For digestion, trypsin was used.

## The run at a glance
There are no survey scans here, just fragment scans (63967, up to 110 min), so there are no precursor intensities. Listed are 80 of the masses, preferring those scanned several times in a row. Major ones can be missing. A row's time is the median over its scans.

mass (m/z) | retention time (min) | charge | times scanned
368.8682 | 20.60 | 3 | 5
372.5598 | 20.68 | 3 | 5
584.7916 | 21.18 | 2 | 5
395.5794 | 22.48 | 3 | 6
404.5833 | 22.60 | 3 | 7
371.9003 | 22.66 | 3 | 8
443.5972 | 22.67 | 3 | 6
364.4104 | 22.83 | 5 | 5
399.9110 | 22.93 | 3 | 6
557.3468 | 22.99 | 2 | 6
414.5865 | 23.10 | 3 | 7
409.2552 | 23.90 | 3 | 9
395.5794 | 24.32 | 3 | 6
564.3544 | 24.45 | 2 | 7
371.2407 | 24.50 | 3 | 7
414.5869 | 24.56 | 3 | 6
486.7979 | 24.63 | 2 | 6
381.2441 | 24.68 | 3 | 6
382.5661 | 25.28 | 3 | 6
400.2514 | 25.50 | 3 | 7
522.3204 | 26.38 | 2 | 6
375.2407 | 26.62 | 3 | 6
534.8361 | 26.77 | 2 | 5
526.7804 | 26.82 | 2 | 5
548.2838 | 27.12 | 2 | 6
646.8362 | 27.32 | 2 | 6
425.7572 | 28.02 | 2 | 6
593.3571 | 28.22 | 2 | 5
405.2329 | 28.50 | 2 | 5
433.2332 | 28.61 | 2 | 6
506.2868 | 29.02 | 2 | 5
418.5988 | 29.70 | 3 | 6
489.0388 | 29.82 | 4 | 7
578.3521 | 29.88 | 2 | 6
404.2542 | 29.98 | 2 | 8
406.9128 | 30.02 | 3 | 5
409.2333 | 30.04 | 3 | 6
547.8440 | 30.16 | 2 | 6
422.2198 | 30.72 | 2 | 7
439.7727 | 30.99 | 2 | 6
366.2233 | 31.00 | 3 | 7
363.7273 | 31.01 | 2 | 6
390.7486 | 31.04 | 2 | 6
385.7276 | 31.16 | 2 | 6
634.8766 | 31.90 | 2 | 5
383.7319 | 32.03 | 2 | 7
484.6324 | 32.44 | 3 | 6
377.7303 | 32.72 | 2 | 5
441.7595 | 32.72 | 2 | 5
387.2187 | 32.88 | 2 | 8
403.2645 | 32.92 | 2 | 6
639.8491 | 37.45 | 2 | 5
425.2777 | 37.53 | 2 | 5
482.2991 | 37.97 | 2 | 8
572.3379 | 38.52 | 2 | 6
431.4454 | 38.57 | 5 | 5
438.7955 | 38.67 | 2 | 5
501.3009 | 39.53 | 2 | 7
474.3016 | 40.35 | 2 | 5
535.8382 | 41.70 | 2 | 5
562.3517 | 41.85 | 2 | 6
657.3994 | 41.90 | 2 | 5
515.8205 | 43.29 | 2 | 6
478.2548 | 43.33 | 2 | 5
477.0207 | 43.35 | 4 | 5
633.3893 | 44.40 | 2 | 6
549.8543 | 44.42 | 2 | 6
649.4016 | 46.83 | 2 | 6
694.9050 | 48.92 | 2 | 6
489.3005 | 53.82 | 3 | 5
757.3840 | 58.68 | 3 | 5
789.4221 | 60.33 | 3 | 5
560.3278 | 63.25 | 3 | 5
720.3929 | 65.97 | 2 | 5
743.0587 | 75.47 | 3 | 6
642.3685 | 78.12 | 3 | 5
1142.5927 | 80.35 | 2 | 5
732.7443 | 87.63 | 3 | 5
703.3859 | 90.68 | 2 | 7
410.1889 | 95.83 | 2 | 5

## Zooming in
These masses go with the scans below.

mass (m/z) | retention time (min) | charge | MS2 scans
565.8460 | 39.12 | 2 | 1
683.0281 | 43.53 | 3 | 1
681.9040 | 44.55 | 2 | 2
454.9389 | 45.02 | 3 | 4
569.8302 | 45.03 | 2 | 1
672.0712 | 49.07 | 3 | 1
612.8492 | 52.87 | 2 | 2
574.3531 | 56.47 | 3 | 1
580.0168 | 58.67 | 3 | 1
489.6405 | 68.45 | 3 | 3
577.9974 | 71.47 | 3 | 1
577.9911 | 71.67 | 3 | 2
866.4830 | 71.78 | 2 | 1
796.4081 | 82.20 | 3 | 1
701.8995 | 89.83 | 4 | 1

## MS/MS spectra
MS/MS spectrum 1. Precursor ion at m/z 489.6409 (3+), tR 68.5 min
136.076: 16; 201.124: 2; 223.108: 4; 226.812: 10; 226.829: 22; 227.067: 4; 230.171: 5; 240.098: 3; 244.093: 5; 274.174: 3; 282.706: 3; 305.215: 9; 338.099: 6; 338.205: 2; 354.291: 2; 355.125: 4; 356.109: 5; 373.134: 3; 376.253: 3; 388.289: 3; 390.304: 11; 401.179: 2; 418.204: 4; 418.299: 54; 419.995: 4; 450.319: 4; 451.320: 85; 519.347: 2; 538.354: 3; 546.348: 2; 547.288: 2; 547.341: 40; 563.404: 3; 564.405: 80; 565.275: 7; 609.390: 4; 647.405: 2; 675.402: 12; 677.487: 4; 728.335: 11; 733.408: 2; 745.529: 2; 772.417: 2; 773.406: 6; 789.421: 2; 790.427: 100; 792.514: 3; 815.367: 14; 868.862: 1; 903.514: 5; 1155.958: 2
Assignments: 451.320 = y1 +K[TMTpro], 564.405 = y2 +L, 282.706 = y2(2+), 677.487 = y3 +I, 792.514 = y4 +D, 418.299 = b1 +[TMTpro]-I, 547.341 = b2 +E, 675.402 = b3 +Q, 790.427 = b4 +D, 903.514 = b5 +I, 772.417 = b4-H2O, 773.406 = b4-NH3, 390.304 = a1, 519.347 = a2, 647.405 = a3, 244.093 = internal QD, 355.125 = internal EQD-H2O, 373.134 = internal EQD, 305.215 = cleaved tag
Likeliest peptide: [TMTpro]-IEQDILK[TMTpro]
Certainty: 95%

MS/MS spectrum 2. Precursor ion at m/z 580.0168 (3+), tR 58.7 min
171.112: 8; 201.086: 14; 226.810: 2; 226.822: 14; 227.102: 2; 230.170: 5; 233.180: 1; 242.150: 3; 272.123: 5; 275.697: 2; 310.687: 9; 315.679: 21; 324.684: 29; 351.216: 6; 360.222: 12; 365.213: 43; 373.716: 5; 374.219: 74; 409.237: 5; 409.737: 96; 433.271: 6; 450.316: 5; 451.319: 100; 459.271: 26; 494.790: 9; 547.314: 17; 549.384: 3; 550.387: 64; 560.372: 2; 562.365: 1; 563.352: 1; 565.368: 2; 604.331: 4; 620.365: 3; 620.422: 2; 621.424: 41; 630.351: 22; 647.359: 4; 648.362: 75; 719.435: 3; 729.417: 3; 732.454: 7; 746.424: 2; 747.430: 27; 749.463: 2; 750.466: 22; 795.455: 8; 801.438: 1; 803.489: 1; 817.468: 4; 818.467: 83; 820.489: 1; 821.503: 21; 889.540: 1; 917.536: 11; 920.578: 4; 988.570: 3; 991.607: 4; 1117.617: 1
Assignments: 451.319 = y1 +K[TMTpro], 550.387 = y2 +V, 275.697 = y2(2+), 621.424 = y3 +A, 750.466 = y4 +E, 821.503 = y5 +A, 920.578 = y6 +V, 991.607 = y7 +A, 433.271 = b2 +[TMTpro]-GA, 547.314 = b3 +N, 648.362 = b4 +T, 747.430 = b5 +V, 818.467 = b6 +A, 917.536 = b7 +V, 988.570 = b8 +A, 1117.617 = b9 +E, 732.454 = y4-H2O, 803.489 = y5-H2O, 630.351 = b4-H2O, 729.417 = b5-H2O, 801.438 = b6-NH3, 620.365 = a4, 719.435 = a5, 889.540 = a7, 171.112 = internal VA, 201.086 = internal AE, 242.150 = internal AVA, 272.123 = internal AEA
Likeliest peptide: [TMTpro]-GANTVAVAEAVK[TMTpro]
Certainty: 99%

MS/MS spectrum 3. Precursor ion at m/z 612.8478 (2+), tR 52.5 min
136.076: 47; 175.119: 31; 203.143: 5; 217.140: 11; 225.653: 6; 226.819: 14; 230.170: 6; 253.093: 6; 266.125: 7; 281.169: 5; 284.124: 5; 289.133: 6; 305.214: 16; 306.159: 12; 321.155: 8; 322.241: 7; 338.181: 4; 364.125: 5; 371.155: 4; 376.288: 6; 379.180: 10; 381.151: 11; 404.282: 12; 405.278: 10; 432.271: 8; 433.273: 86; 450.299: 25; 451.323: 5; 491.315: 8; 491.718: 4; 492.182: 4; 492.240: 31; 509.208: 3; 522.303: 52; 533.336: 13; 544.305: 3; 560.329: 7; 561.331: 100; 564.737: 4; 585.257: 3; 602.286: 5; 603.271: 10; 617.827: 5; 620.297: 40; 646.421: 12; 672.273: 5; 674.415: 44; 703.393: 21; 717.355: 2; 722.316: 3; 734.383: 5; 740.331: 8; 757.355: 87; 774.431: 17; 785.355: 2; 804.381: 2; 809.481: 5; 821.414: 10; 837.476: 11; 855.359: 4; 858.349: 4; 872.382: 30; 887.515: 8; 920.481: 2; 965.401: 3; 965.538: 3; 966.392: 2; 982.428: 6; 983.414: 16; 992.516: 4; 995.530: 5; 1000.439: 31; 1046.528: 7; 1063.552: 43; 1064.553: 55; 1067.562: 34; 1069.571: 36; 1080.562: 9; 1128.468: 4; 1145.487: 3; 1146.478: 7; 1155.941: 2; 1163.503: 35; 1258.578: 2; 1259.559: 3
Assignments: 175.119 = y1 +R, 338.181 = y2 +Y, 522.303 = y4 +AI, 734.383 = y6 +PD, 821.414 = y7 +S, 404.282 = b1 +[TMTpro]-V, 491.315 = b2 +S, 703.393 = b4 +PD, 774.431 = b5 +A, 887.515 = b6 +I, 321.155 = y2-NH3, 620.297 = y5-NH3, 717.355 = y6-NH3, 804.381 = y7-NH3, 376.288 = a1, 284.124 = internal PDA, 371.155 = internal SPDA, 136.076 = imm(Y), 305.214 = cleaved tag
Likeliest peptide: [TMTpro]-VSPDAIYR
Certainty: 99%
Likely also present: [TMTpro]-QQLYQDHQWMR (3+), giving 306.159 = y2, 492.240 = y3, 561.331 = b2, 674.415 = b3, 757.355 = y5, 837.476 = b4, 872.382 = y6, 965.538 = b5, 1000.439 = y7, 1080.562 = b6, 1163.503 = y8

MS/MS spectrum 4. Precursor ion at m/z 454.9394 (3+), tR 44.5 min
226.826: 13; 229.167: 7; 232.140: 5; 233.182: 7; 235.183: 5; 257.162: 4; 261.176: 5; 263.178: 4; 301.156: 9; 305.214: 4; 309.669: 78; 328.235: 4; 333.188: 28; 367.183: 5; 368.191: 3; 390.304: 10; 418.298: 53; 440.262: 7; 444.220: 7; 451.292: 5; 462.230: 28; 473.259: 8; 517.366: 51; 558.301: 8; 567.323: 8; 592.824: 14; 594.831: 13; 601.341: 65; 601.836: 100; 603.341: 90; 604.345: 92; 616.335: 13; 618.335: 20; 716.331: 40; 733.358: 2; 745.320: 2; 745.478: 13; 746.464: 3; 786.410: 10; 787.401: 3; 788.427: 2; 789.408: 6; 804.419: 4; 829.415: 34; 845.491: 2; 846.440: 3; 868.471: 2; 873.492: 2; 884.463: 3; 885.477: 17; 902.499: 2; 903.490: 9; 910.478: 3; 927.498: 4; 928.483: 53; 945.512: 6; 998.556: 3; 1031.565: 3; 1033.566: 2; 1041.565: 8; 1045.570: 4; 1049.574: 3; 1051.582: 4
Assignments: 232.140 = y2 +GR, 333.188 = y3 +T, 462.230 = y4 +E, 618.335 = y5 +R, 309.669 = y5(2+), 733.358 = y6 +D, 367.183 = y6(2+), 846.440 = y7 +I, 945.512 = y8 +V, 473.259 = y8(2+), 418.298 = b1 +[TMTpro]-I, 517.366 = b2 +V, 745.478 = b4 +ID, 451.292 = b5(2+) +R, 444.220 = y4-H2O, 301.156 = y5-NH3(2+), 716.331 = y6-NH3, 829.415 = y7-NH3, 927.498 = y8-H2O, 928.483 = y8-NH3, 390.304 = a1, 305.214 = cleaved tag
Likeliest peptide: [TMTpro]-IVIDRETGR
Certainty: 99%

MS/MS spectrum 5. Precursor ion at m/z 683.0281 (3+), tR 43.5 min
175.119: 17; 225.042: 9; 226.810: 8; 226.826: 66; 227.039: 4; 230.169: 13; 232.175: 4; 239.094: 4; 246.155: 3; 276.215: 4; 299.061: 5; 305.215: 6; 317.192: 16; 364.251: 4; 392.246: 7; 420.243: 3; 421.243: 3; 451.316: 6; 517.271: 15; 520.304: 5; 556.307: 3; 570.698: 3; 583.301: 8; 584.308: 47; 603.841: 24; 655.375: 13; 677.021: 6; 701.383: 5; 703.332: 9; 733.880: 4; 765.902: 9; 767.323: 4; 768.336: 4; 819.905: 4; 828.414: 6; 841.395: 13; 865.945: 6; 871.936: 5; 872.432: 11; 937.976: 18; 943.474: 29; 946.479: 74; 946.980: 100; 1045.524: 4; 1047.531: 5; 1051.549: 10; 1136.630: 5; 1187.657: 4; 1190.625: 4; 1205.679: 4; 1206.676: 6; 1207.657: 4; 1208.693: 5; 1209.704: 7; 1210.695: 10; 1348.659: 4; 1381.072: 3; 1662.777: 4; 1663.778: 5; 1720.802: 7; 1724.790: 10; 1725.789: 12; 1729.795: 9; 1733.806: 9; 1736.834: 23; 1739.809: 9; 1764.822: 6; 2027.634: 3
Assignments: 175.119 = y1 +R, 246.155 = y2 +A, 317.192 = y3 +A, 517.271 = y5 +AE, 703.332 = y7 +GE, 1206.676 = y9 +AK[TMTpro], 603.841 = y9(2+), 828.414 = y13(2+), 392.246 = b1 +[TMTpro]-S, 841.395 = b5, 701.383 = b8(2+) +AK[TMTpro]G, 765.902 = b9(2+) +E, 865.945 = b11(2+) +AE, 819.905 = y13-NH3(2+), 364.251 = a1, 677.021 = precursor-H2O(3+), 305.215 = cleaved tag
Likeliest peptide: [TMTpro]-SW[Trp->Kynurenin]GSDAK[TMTpro]GEAEAAR
Certainty: 85%

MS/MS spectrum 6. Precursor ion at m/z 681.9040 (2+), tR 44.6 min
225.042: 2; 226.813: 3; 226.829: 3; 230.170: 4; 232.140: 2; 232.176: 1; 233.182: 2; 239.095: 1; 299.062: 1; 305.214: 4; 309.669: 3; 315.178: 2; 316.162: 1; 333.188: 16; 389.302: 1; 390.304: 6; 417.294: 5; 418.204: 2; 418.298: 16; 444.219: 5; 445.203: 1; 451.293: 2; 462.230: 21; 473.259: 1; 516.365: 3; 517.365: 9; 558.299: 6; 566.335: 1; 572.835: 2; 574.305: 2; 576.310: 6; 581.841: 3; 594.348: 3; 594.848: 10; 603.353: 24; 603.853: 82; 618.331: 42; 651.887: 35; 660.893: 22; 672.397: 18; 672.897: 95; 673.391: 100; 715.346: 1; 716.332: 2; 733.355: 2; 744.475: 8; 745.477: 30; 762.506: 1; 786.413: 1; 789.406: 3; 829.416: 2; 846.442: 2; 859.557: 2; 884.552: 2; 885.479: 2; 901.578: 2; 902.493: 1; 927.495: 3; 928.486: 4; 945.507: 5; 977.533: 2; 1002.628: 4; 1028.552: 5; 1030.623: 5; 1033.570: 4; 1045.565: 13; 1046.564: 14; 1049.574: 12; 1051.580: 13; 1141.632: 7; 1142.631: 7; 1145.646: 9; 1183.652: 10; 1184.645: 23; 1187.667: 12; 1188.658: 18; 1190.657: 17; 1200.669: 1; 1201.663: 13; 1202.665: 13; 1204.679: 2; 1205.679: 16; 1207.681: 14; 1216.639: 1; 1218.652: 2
Same neutral mass as scan 4, at another charge and at about the same time. The peaks in common include scan 4's y3, y4, y5, y5(2+), y6, y7, y8 and y8(2+).
Assignments: 232.140 = y2 +GR, 333.188 = y3 +T, 462.230 = y4 +E, 618.331 = y5 +R, 309.669 = y5(2+), 733.355 = y6 +D, 846.442 = y7 +I, 945.507 = y8 +V, 473.259 = y8(2+), 418.298 = b1 +[TMTpro]-I, 517.365 = b2 +V, 745.477 = b4 +ID, 901.578 = b5 +R, 451.293 = b5(2+), 1030.623 = b6 +E, 566.335 = b7(2+) +T, 594.848 = b8(2+) +G, 315.178 = y3-H2O, 316.162 = y3-NH3, 444.219 = y4-H2O, 445.203 = y4-NH3, 715.346 = y6-H2O, 716.332 = y6-NH3, 829.416 = y7-NH3, 927.495 = y8-H2O, 928.486 = y8-NH3, 884.552 = b5-NH3, 390.304 = a1, 1002.628 = a6, 672.897 = precursor-H2O(2+), 673.391 = precursor-NH3(2+), 305.214 = cleaved tag
Likeliest peptide: [TMTpro]-IVIDRETGR
Certainty: 99%

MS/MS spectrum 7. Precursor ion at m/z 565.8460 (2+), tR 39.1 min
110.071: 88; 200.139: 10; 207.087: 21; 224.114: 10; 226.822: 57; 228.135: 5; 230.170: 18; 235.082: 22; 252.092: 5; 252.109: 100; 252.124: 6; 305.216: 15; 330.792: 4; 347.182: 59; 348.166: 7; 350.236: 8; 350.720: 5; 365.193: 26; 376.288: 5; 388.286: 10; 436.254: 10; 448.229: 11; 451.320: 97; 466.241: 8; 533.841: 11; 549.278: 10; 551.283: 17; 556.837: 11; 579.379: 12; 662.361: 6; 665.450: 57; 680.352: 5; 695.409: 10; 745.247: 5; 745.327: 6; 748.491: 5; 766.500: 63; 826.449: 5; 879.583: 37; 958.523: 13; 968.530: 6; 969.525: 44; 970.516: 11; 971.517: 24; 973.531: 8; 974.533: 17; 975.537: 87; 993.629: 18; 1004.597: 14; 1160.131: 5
Assignments: 451.320 = y1 +K[TMTpro], 665.450 = y3 +TL, 766.500 = y4 +T, 879.583 = y5 +L, 993.629 = y6 +N, 252.109 = b2 +HN, 365.193 = b3 +L, 466.241 = b4 +T, 748.491 = y4-H2O, 235.082 = b2-NH3, 347.182 = b3-H2O, 348.166 = b3-NH3, 448.229 = b4-H2O, 549.278 = b5-H2O, 662.361 = b6-H2O, 224.114 = a2, 556.837 = precursor-H2O(2+), 200.139 = internal NL-CO, 228.135 = internal NL, 110.071 = imm(H), 305.216 = cleaved tag
Likeliest peptide: HNLTTLK[TMTpro]
Certainty: 98%

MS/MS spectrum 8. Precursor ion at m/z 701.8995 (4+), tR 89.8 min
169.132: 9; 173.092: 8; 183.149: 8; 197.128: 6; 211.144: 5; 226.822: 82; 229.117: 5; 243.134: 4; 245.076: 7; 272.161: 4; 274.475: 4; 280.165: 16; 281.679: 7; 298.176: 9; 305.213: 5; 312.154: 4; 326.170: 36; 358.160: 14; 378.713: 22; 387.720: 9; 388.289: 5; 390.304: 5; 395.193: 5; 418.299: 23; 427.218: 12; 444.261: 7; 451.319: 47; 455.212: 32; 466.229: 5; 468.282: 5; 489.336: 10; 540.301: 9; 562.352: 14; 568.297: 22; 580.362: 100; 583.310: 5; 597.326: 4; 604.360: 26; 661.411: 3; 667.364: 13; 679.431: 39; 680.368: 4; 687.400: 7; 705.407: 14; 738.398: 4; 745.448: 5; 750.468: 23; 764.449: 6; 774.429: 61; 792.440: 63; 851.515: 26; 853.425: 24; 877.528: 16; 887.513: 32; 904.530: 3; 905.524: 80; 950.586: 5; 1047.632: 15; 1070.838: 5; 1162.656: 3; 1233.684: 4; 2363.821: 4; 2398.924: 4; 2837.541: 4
Assignments: 451.319 = y1 +K[TMTpro], 580.362 = y2 +E, 679.431 = y3 +V, 750.468 = y4 +A, 851.515 = y5 +T, 950.586 = y6 +V, 1047.632 = y7 +P, 1162.656 = y8 +D, 1233.684 = y9 +A, 418.299 = b1 +[TMTpro]-I, 489.336 = b2 +A, 604.360 = b3 +D, 705.407 = b4 +T, 792.440 = b5 +S, 905.524 = b6 +L, 562.352 = y2-H2O, 281.679 = y2-H2O(2+), 661.411 = y3-H2O, 687.400 = b4-H2O, 774.429 = b5-H2O, 887.513 = b6-H2O, 390.304 = a1, 764.449 = a5, 877.528 = a6, 169.132 = internal PV-CO, 173.092 = internal TA, 183.149 = internal LP-CO, 197.128 = internal PV, 211.144 = internal LP, 229.117 = internal LD, 243.134 = internal EL, 245.076 = internal DE, 272.161 = internal VTA, 280.165 = internal SLP-H2O, 298.176 = internal SLP, 312.154 = internal DPV, 326.170 = internal PLD, 358.160 = internal LDE, 455.212 = internal PLDE, 468.282 = internal PVTAV, 568.297 = internal PLDEL, 597.326 = internal PVTAVE, 667.364 = internal PLDELV, 305.213 = cleaved tag
Likeliest peptide: [TMTpro]-IADTSLPLDELVADPVTAVEK[TMTpro]
Certainty: 99%

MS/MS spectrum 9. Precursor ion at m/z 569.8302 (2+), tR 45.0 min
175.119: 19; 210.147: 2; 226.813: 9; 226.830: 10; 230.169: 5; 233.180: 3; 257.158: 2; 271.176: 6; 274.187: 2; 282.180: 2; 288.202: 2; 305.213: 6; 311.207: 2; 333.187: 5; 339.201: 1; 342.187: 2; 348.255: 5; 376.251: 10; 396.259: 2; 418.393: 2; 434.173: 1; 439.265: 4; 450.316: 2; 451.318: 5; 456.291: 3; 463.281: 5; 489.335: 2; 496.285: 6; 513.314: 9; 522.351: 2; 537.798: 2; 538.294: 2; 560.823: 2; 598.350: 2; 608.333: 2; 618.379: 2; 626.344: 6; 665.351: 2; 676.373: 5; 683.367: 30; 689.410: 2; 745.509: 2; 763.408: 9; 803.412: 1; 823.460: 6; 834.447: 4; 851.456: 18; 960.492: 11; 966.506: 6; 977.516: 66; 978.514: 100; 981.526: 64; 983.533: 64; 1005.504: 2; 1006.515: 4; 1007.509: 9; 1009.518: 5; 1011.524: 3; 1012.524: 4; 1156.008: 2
Assignments: 175.119 = y1 +R, 288.202 = y2 +L, 456.291 = y4 +PA, 513.314 = y5 +G, 257.158 = y5(2+), 676.373 = y6 +Y, 763.408 = y7 +S, 376.251 = b1 +[TMTpro]-A, 463.281 = b2 +S, 626.344 = b3 +Y, 683.367 = b4 +G, 851.456 = b6 +PA, 271.176 = y2-NH3, 439.265 = y4-NH3, 496.285 = y5-NH3, 608.333 = b3-H2O, 665.351 = b4-H2O, 348.255 = a1, 598.350 = a3, 823.460 = a6, 560.823 = precursor-H2O(2+), 282.180 = internal PAL, 339.201 = internal GPAL, 305.213 = cleaved tag
Likeliest peptide: [TMTpro]-ASYGPALR
Certainty: 99%

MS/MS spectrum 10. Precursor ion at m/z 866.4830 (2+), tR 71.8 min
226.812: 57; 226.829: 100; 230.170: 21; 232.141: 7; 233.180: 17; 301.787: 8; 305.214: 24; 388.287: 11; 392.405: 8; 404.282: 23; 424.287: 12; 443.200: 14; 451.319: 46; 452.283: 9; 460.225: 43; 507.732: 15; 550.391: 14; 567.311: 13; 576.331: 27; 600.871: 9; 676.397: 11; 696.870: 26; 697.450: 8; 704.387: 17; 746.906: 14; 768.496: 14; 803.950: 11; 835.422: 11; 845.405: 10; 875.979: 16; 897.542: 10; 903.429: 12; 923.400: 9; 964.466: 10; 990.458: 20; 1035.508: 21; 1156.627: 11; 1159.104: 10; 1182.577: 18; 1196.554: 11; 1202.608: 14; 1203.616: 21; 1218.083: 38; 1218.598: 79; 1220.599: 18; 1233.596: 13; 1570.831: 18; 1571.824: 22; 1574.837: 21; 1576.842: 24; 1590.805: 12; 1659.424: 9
Assignments: 451.319 = y1 +K[TMTpro], 550.391 = y2 +V, 697.450 = y3 +F, 768.496 = y4 +A, 897.542 = y5 +E, 1156.627 = y7 +QM, 404.282 = b1 +[TMTpro]-V, 576.331 = b3 +GD, 704.387 = b4 +Q, 835.422 = b5 +M, 964.466 = b6 +E, 1035.508 = b7 +A, 1182.577 = b8 +F, 676.397 = a4, 305.214 = cleaved tag
Likeliest peptide: [TMTpro]-VGDQMEAFVK[TMTpro]
Certainty: 99%
Likely also present: [TMTpro]-FDYDK[TMTpro]DVISSLQDNNGR (3+), giving 232.141 = y2, 460.225 = y4, 567.311 = b2, 903.429 = y8, 990.458 = y9, 1202.608 = y11

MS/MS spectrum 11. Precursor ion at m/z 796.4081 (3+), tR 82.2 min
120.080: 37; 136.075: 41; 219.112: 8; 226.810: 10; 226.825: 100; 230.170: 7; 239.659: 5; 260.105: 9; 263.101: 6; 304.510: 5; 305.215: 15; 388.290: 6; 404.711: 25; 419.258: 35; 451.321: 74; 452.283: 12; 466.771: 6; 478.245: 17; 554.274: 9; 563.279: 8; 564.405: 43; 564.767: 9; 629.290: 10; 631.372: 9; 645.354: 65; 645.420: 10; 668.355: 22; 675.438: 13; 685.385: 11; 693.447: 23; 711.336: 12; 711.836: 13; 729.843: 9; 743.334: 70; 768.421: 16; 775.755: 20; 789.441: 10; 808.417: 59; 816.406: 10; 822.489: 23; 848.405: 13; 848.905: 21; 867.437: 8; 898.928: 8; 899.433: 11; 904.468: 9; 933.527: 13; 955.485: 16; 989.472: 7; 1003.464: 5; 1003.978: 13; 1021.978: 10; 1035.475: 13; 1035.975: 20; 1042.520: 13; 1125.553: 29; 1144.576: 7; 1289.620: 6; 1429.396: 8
Assignments: 451.321 = y1 +K[TMTpro], 564.405 = y2 +L, 693.447 = y3 +E, 822.489 = y4 +E, 419.258 = b1 +[TMTpro]-N, 645.354 = b3 +PE, 808.417 = b4 +Y, 955.485 = b5 +F, 1042.520 = b6 +S, 675.438 = y3-H2O, 933.527 = y5-NH3, 466.771 = y5-H2O(2+), 1125.553 = b7-H2O, 260.105 = internal MQ, 120.080 = imm(F), 136.075 = imm(Y), 305.215 = cleaved tag
Likeliest peptide: [TMTpro]-NPEYFSTYMQEELK[TMTpro]
Certainty: 99%

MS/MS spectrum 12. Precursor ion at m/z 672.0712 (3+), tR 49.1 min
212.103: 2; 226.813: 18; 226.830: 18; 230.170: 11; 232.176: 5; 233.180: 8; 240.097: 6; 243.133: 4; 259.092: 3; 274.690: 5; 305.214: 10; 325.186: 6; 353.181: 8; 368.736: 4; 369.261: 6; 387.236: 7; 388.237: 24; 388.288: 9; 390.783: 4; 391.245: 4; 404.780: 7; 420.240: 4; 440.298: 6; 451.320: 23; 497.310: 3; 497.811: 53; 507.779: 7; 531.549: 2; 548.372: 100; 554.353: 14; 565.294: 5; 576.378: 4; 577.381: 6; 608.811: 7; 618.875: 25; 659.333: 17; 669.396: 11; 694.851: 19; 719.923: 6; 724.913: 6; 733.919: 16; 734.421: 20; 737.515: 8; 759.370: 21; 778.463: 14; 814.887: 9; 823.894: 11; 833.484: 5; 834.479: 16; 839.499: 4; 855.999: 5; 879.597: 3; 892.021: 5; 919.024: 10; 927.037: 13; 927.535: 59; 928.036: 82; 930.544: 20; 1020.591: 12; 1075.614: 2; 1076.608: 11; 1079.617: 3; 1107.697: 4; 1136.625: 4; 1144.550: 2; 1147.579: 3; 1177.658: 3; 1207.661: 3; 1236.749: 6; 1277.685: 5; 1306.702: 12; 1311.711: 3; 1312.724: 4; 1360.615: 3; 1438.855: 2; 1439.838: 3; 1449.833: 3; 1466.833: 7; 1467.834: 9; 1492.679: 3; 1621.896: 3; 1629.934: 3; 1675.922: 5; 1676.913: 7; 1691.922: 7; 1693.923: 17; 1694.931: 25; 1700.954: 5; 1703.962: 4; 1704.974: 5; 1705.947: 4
Assignments: 451.320 = y1 +K[TMTpro], 548.372 = y2 +P, 274.690 = y2(2+), 778.463 = y4 +TE, 1020.591 = y6 +LE, 1277.685 = y9 +AAD, 737.515 = b1 +[TMTpro]-K[TMTpro], 369.261 = b1(2+), 404.780 = b2(2+) +A, 879.597 = b3 +A, 440.298 = b3(2+), 497.811 = b4(2+) +D, 1107.697 = b5 +L, 554.353 = b5(2+), 1236.749 = b6 +E, 618.875 = b6(2+), 669.396 = b7(2+) +T, 1466.833 = b8 +E, 733.919 = b8(2+), 724.913 = b8-H2O(2+), 305.214 = cleaved tag, 734.421 = b8(2+) M+1, 1467.834 = b8 M+1
Likeliest peptide: [TMTpro]-K[TMTpro]AADLETEPK[TMTpro]
Certainty: 99%

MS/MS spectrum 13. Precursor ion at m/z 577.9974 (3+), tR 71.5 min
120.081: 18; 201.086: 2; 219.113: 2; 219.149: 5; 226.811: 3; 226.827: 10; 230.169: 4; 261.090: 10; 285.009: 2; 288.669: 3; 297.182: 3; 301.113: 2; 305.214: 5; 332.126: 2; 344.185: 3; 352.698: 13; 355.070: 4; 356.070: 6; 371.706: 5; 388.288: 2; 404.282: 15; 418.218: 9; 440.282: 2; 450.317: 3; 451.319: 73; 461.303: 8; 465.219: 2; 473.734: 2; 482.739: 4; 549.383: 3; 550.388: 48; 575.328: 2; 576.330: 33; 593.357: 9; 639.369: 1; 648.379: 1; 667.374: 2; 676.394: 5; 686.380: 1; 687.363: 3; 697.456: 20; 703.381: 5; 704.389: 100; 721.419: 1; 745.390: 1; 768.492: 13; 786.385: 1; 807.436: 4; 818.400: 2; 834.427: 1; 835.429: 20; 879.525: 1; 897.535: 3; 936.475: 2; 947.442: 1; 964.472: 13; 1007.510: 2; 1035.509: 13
The same neutral mass as scan 10, in a different charge state and at about the same time. Shared peaks include scan 10's b5, b6, b7, y1, y2, y3, y4 and y5.
Assignments: 451.319 = y1 +K[TMTpro], 550.388 = y2 +V, 697.456 = y3 +F, 768.492 = y4 +A, 897.535 = y5 +E, 404.282 = b1 +[TMTpro]-V, 461.303 = b2 +G, 576.330 = b3 +D, 704.389 = b4 +Q, 835.429 = b5 +M, 964.472 = b6 +E, 1035.509 = b7 +A, 879.525 = y5-H2O, 686.380 = b4-H2O, 687.363 = b4-NH3, 818.400 = b5-NH3, 947.442 = b6-NH3, 676.394 = a4, 807.436 = a5, 936.475 = a6, 1007.510 = a7, 201.086 = internal EA, 219.113 = internal AF, 261.090 = internal ME, 301.113 = internal GDQ, 332.126 = internal MEA, 120.081 = imm(F), 305.214 = cleaved tag
Likeliest peptide: [TMTpro]-VGDQMEAFVK[TMTpro]
Certainty: 90%

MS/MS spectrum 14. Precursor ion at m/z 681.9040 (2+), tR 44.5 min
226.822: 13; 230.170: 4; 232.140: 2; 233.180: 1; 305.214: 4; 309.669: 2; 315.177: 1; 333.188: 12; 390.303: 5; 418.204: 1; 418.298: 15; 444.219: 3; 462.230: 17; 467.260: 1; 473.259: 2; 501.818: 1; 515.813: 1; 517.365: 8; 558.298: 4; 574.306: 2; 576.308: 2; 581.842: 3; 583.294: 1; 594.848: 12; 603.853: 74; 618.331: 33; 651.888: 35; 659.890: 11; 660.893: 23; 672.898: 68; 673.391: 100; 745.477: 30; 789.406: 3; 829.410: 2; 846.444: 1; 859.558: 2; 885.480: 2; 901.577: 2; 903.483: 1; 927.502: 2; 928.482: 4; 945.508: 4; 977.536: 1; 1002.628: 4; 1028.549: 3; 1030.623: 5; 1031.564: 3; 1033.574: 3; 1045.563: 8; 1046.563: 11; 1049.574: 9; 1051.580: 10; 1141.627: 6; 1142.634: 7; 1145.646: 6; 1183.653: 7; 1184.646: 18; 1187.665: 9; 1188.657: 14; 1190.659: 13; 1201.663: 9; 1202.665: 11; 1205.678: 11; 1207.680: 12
Same precursor as scan 6 and at about the same time. Shared peaks include that scan's y2, y3, y4, y5, y5(2+), y7, y8 and y8(2+).
Assignments: 232.140 = y2 +GR, 333.188 = y3 +T, 462.230 = y4 +E, 618.331 = y5 +R, 309.669 = y5(2+), 846.444 = y7 +ID, 945.508 = y8 +V, 473.259 = y8(2+), 418.298 = b1 +[TMTpro]-I, 517.365 = b2 +V, 745.477 = b4 +ID, 901.577 = b5 +R, 1030.623 = b6 +E, 515.813 = b6(2+), 594.848 = b8(2+) +TG, 315.177 = y3-H2O, 444.219 = y4-H2O, 829.410 = y7-NH3, 927.502 = y8-H2O, 928.482 = y8-NH3, 390.303 = a1, 1002.628 = a6, 672.898 = precursor-H2O(2+), 673.391 = precursor-NH3(2+), 305.214 = cleaved tag
Likeliest peptide: [TMTpro]-IVIDRETGR
Certainty: 99%

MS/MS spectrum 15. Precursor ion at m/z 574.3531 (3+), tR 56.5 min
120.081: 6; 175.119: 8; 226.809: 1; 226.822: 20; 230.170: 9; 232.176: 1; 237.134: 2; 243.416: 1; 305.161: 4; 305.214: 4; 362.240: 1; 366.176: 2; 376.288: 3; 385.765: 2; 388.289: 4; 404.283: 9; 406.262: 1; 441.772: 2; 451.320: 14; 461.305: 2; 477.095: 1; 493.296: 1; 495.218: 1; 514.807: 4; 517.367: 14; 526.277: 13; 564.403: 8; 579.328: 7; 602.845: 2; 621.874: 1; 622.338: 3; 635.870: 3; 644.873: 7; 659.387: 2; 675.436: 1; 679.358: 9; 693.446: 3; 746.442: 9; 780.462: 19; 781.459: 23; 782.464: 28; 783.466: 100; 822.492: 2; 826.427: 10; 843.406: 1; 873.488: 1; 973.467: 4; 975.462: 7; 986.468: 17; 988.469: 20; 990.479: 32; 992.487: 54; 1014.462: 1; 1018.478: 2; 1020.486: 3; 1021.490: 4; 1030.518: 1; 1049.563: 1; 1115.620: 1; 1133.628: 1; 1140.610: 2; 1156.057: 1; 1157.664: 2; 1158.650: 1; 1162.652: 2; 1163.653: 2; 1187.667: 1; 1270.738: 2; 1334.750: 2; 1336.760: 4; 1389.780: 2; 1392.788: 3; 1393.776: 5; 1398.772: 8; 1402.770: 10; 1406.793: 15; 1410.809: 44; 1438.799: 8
Assignments: 451.320 = y1 +K[TMTpro], 564.403 = y2 +L, 693.446 = y3 +E, 822.492 = y4 +E, 602.845 = y7(2+) +PRE, 659.387 = y8(2+) +L, 404.283 = b1 +[TMTpro]-V, 517.367 = b2 +L, 385.765 = b4(2+) +PR, 514.807 = b6(2+) +EE, 579.328 = b7(2+) +E, 1270.738 = b8 +L, 635.870 = b8(2+), 675.436 = y3-H2O, 1187.667 = y7-NH3, 441.772 = b5-NH3(2+), 1140.610 = b7-NH3, 376.288 = a1, 305.214 = cleaved tag
Likeliest peptide: [TMTpro]-VLPREEELK[TMTpro]
Certainty: 90%
Likely also present: [TMTpro]-TSEGFFR (2+), giving 175.119 = y1, 493.296 = b2, 526.277 = y4, 622.338 = b3, 679.358 = b4, 826.427 = b5

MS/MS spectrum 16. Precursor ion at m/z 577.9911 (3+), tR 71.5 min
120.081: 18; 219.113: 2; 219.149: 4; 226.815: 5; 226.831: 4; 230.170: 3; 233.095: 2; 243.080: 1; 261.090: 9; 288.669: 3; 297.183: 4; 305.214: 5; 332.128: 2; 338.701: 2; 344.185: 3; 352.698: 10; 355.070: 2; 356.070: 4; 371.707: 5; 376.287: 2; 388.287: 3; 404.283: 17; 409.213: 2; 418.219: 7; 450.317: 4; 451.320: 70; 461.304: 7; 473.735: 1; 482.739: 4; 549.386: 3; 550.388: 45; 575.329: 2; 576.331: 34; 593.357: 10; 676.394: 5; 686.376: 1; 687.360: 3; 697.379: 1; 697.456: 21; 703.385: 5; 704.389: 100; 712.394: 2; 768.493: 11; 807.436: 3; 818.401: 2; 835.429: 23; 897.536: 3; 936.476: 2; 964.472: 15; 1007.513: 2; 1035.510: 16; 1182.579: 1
Same neutral mass as scan 10, in a different charge state and at about the same time. Recurring here: that scan's b6, b7, b8, y1, y2, y3, y4 and y5.
Assignments: 451.320 = y1 +K[TMTpro], 550.388 = y2 +V, 697.456 = y3 +F, 768.493 = y4 +A, 897.536 = y5 +E, 404.283 = b1 +[TMTpro]-V, 461.304 = b2 +G, 576.331 = b3 +D, 704.389 = b4 +Q, 835.429 = b5 +M, 964.472 = b6 +E, 1035.510 = b7 +A, 1182.579 = b8 +F, 686.376 = b4-H2O, 687.360 = b4-NH3, 818.401 = b5-NH3, 376.287 = a1, 676.394 = a4, 807.436 = a5, 936.476 = a6, 1007.513 = a7, 219.113 = internal AF, 233.095 = internal ME-CO, 243.080 = internal ME-H2O, 261.090 = internal ME, 332.128 = internal MEA, 120.081 = imm(F), 305.214 = cleaved tag
Likeliest peptide: [TMTpro]-VGDQMEAFVK[TMTpro]
Certainty: 99%

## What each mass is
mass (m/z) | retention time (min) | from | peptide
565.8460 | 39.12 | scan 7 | HNLTTLK[TMTpro]
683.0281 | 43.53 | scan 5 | [TMTpro]-SW[Trp->Kynurenin]GSDAK[TMTpro]GEAEAAR
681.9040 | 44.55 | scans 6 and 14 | [TMTpro]-IVIDRETGR
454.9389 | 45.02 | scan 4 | [TMTpro]-IVIDRETGR
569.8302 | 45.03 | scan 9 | [TMTpro]-ASYGPALR
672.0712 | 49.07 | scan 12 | [TMTpro]-K[TMTpro]AADLETEPK[TMTpro]
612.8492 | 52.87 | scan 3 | [TMTpro]-VSPDAIYR
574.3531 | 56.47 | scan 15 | [TMTpro]-VLPREEELK[TMTpro]
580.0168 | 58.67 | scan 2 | [TMTpro]-GANTVAVAEAVK[TMTpro]
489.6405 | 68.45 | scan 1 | [TMTpro]-IEQDILK[TMTpro]
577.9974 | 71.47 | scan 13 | [TMTpro]-VGDQMEAFVK[TMTpro]
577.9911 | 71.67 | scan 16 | [TMTpro]-VGDQMEAFVK[TMTpro]
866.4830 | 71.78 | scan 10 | [TMTpro]-VGDQMEAFVK[TMTpro]
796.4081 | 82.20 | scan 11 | [TMTpro]-NPEYFSTYMQEELK[TMTpro]
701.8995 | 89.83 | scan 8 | [TMTpro]-IADTSLPLDELVADPVTAVEK[TMTpro]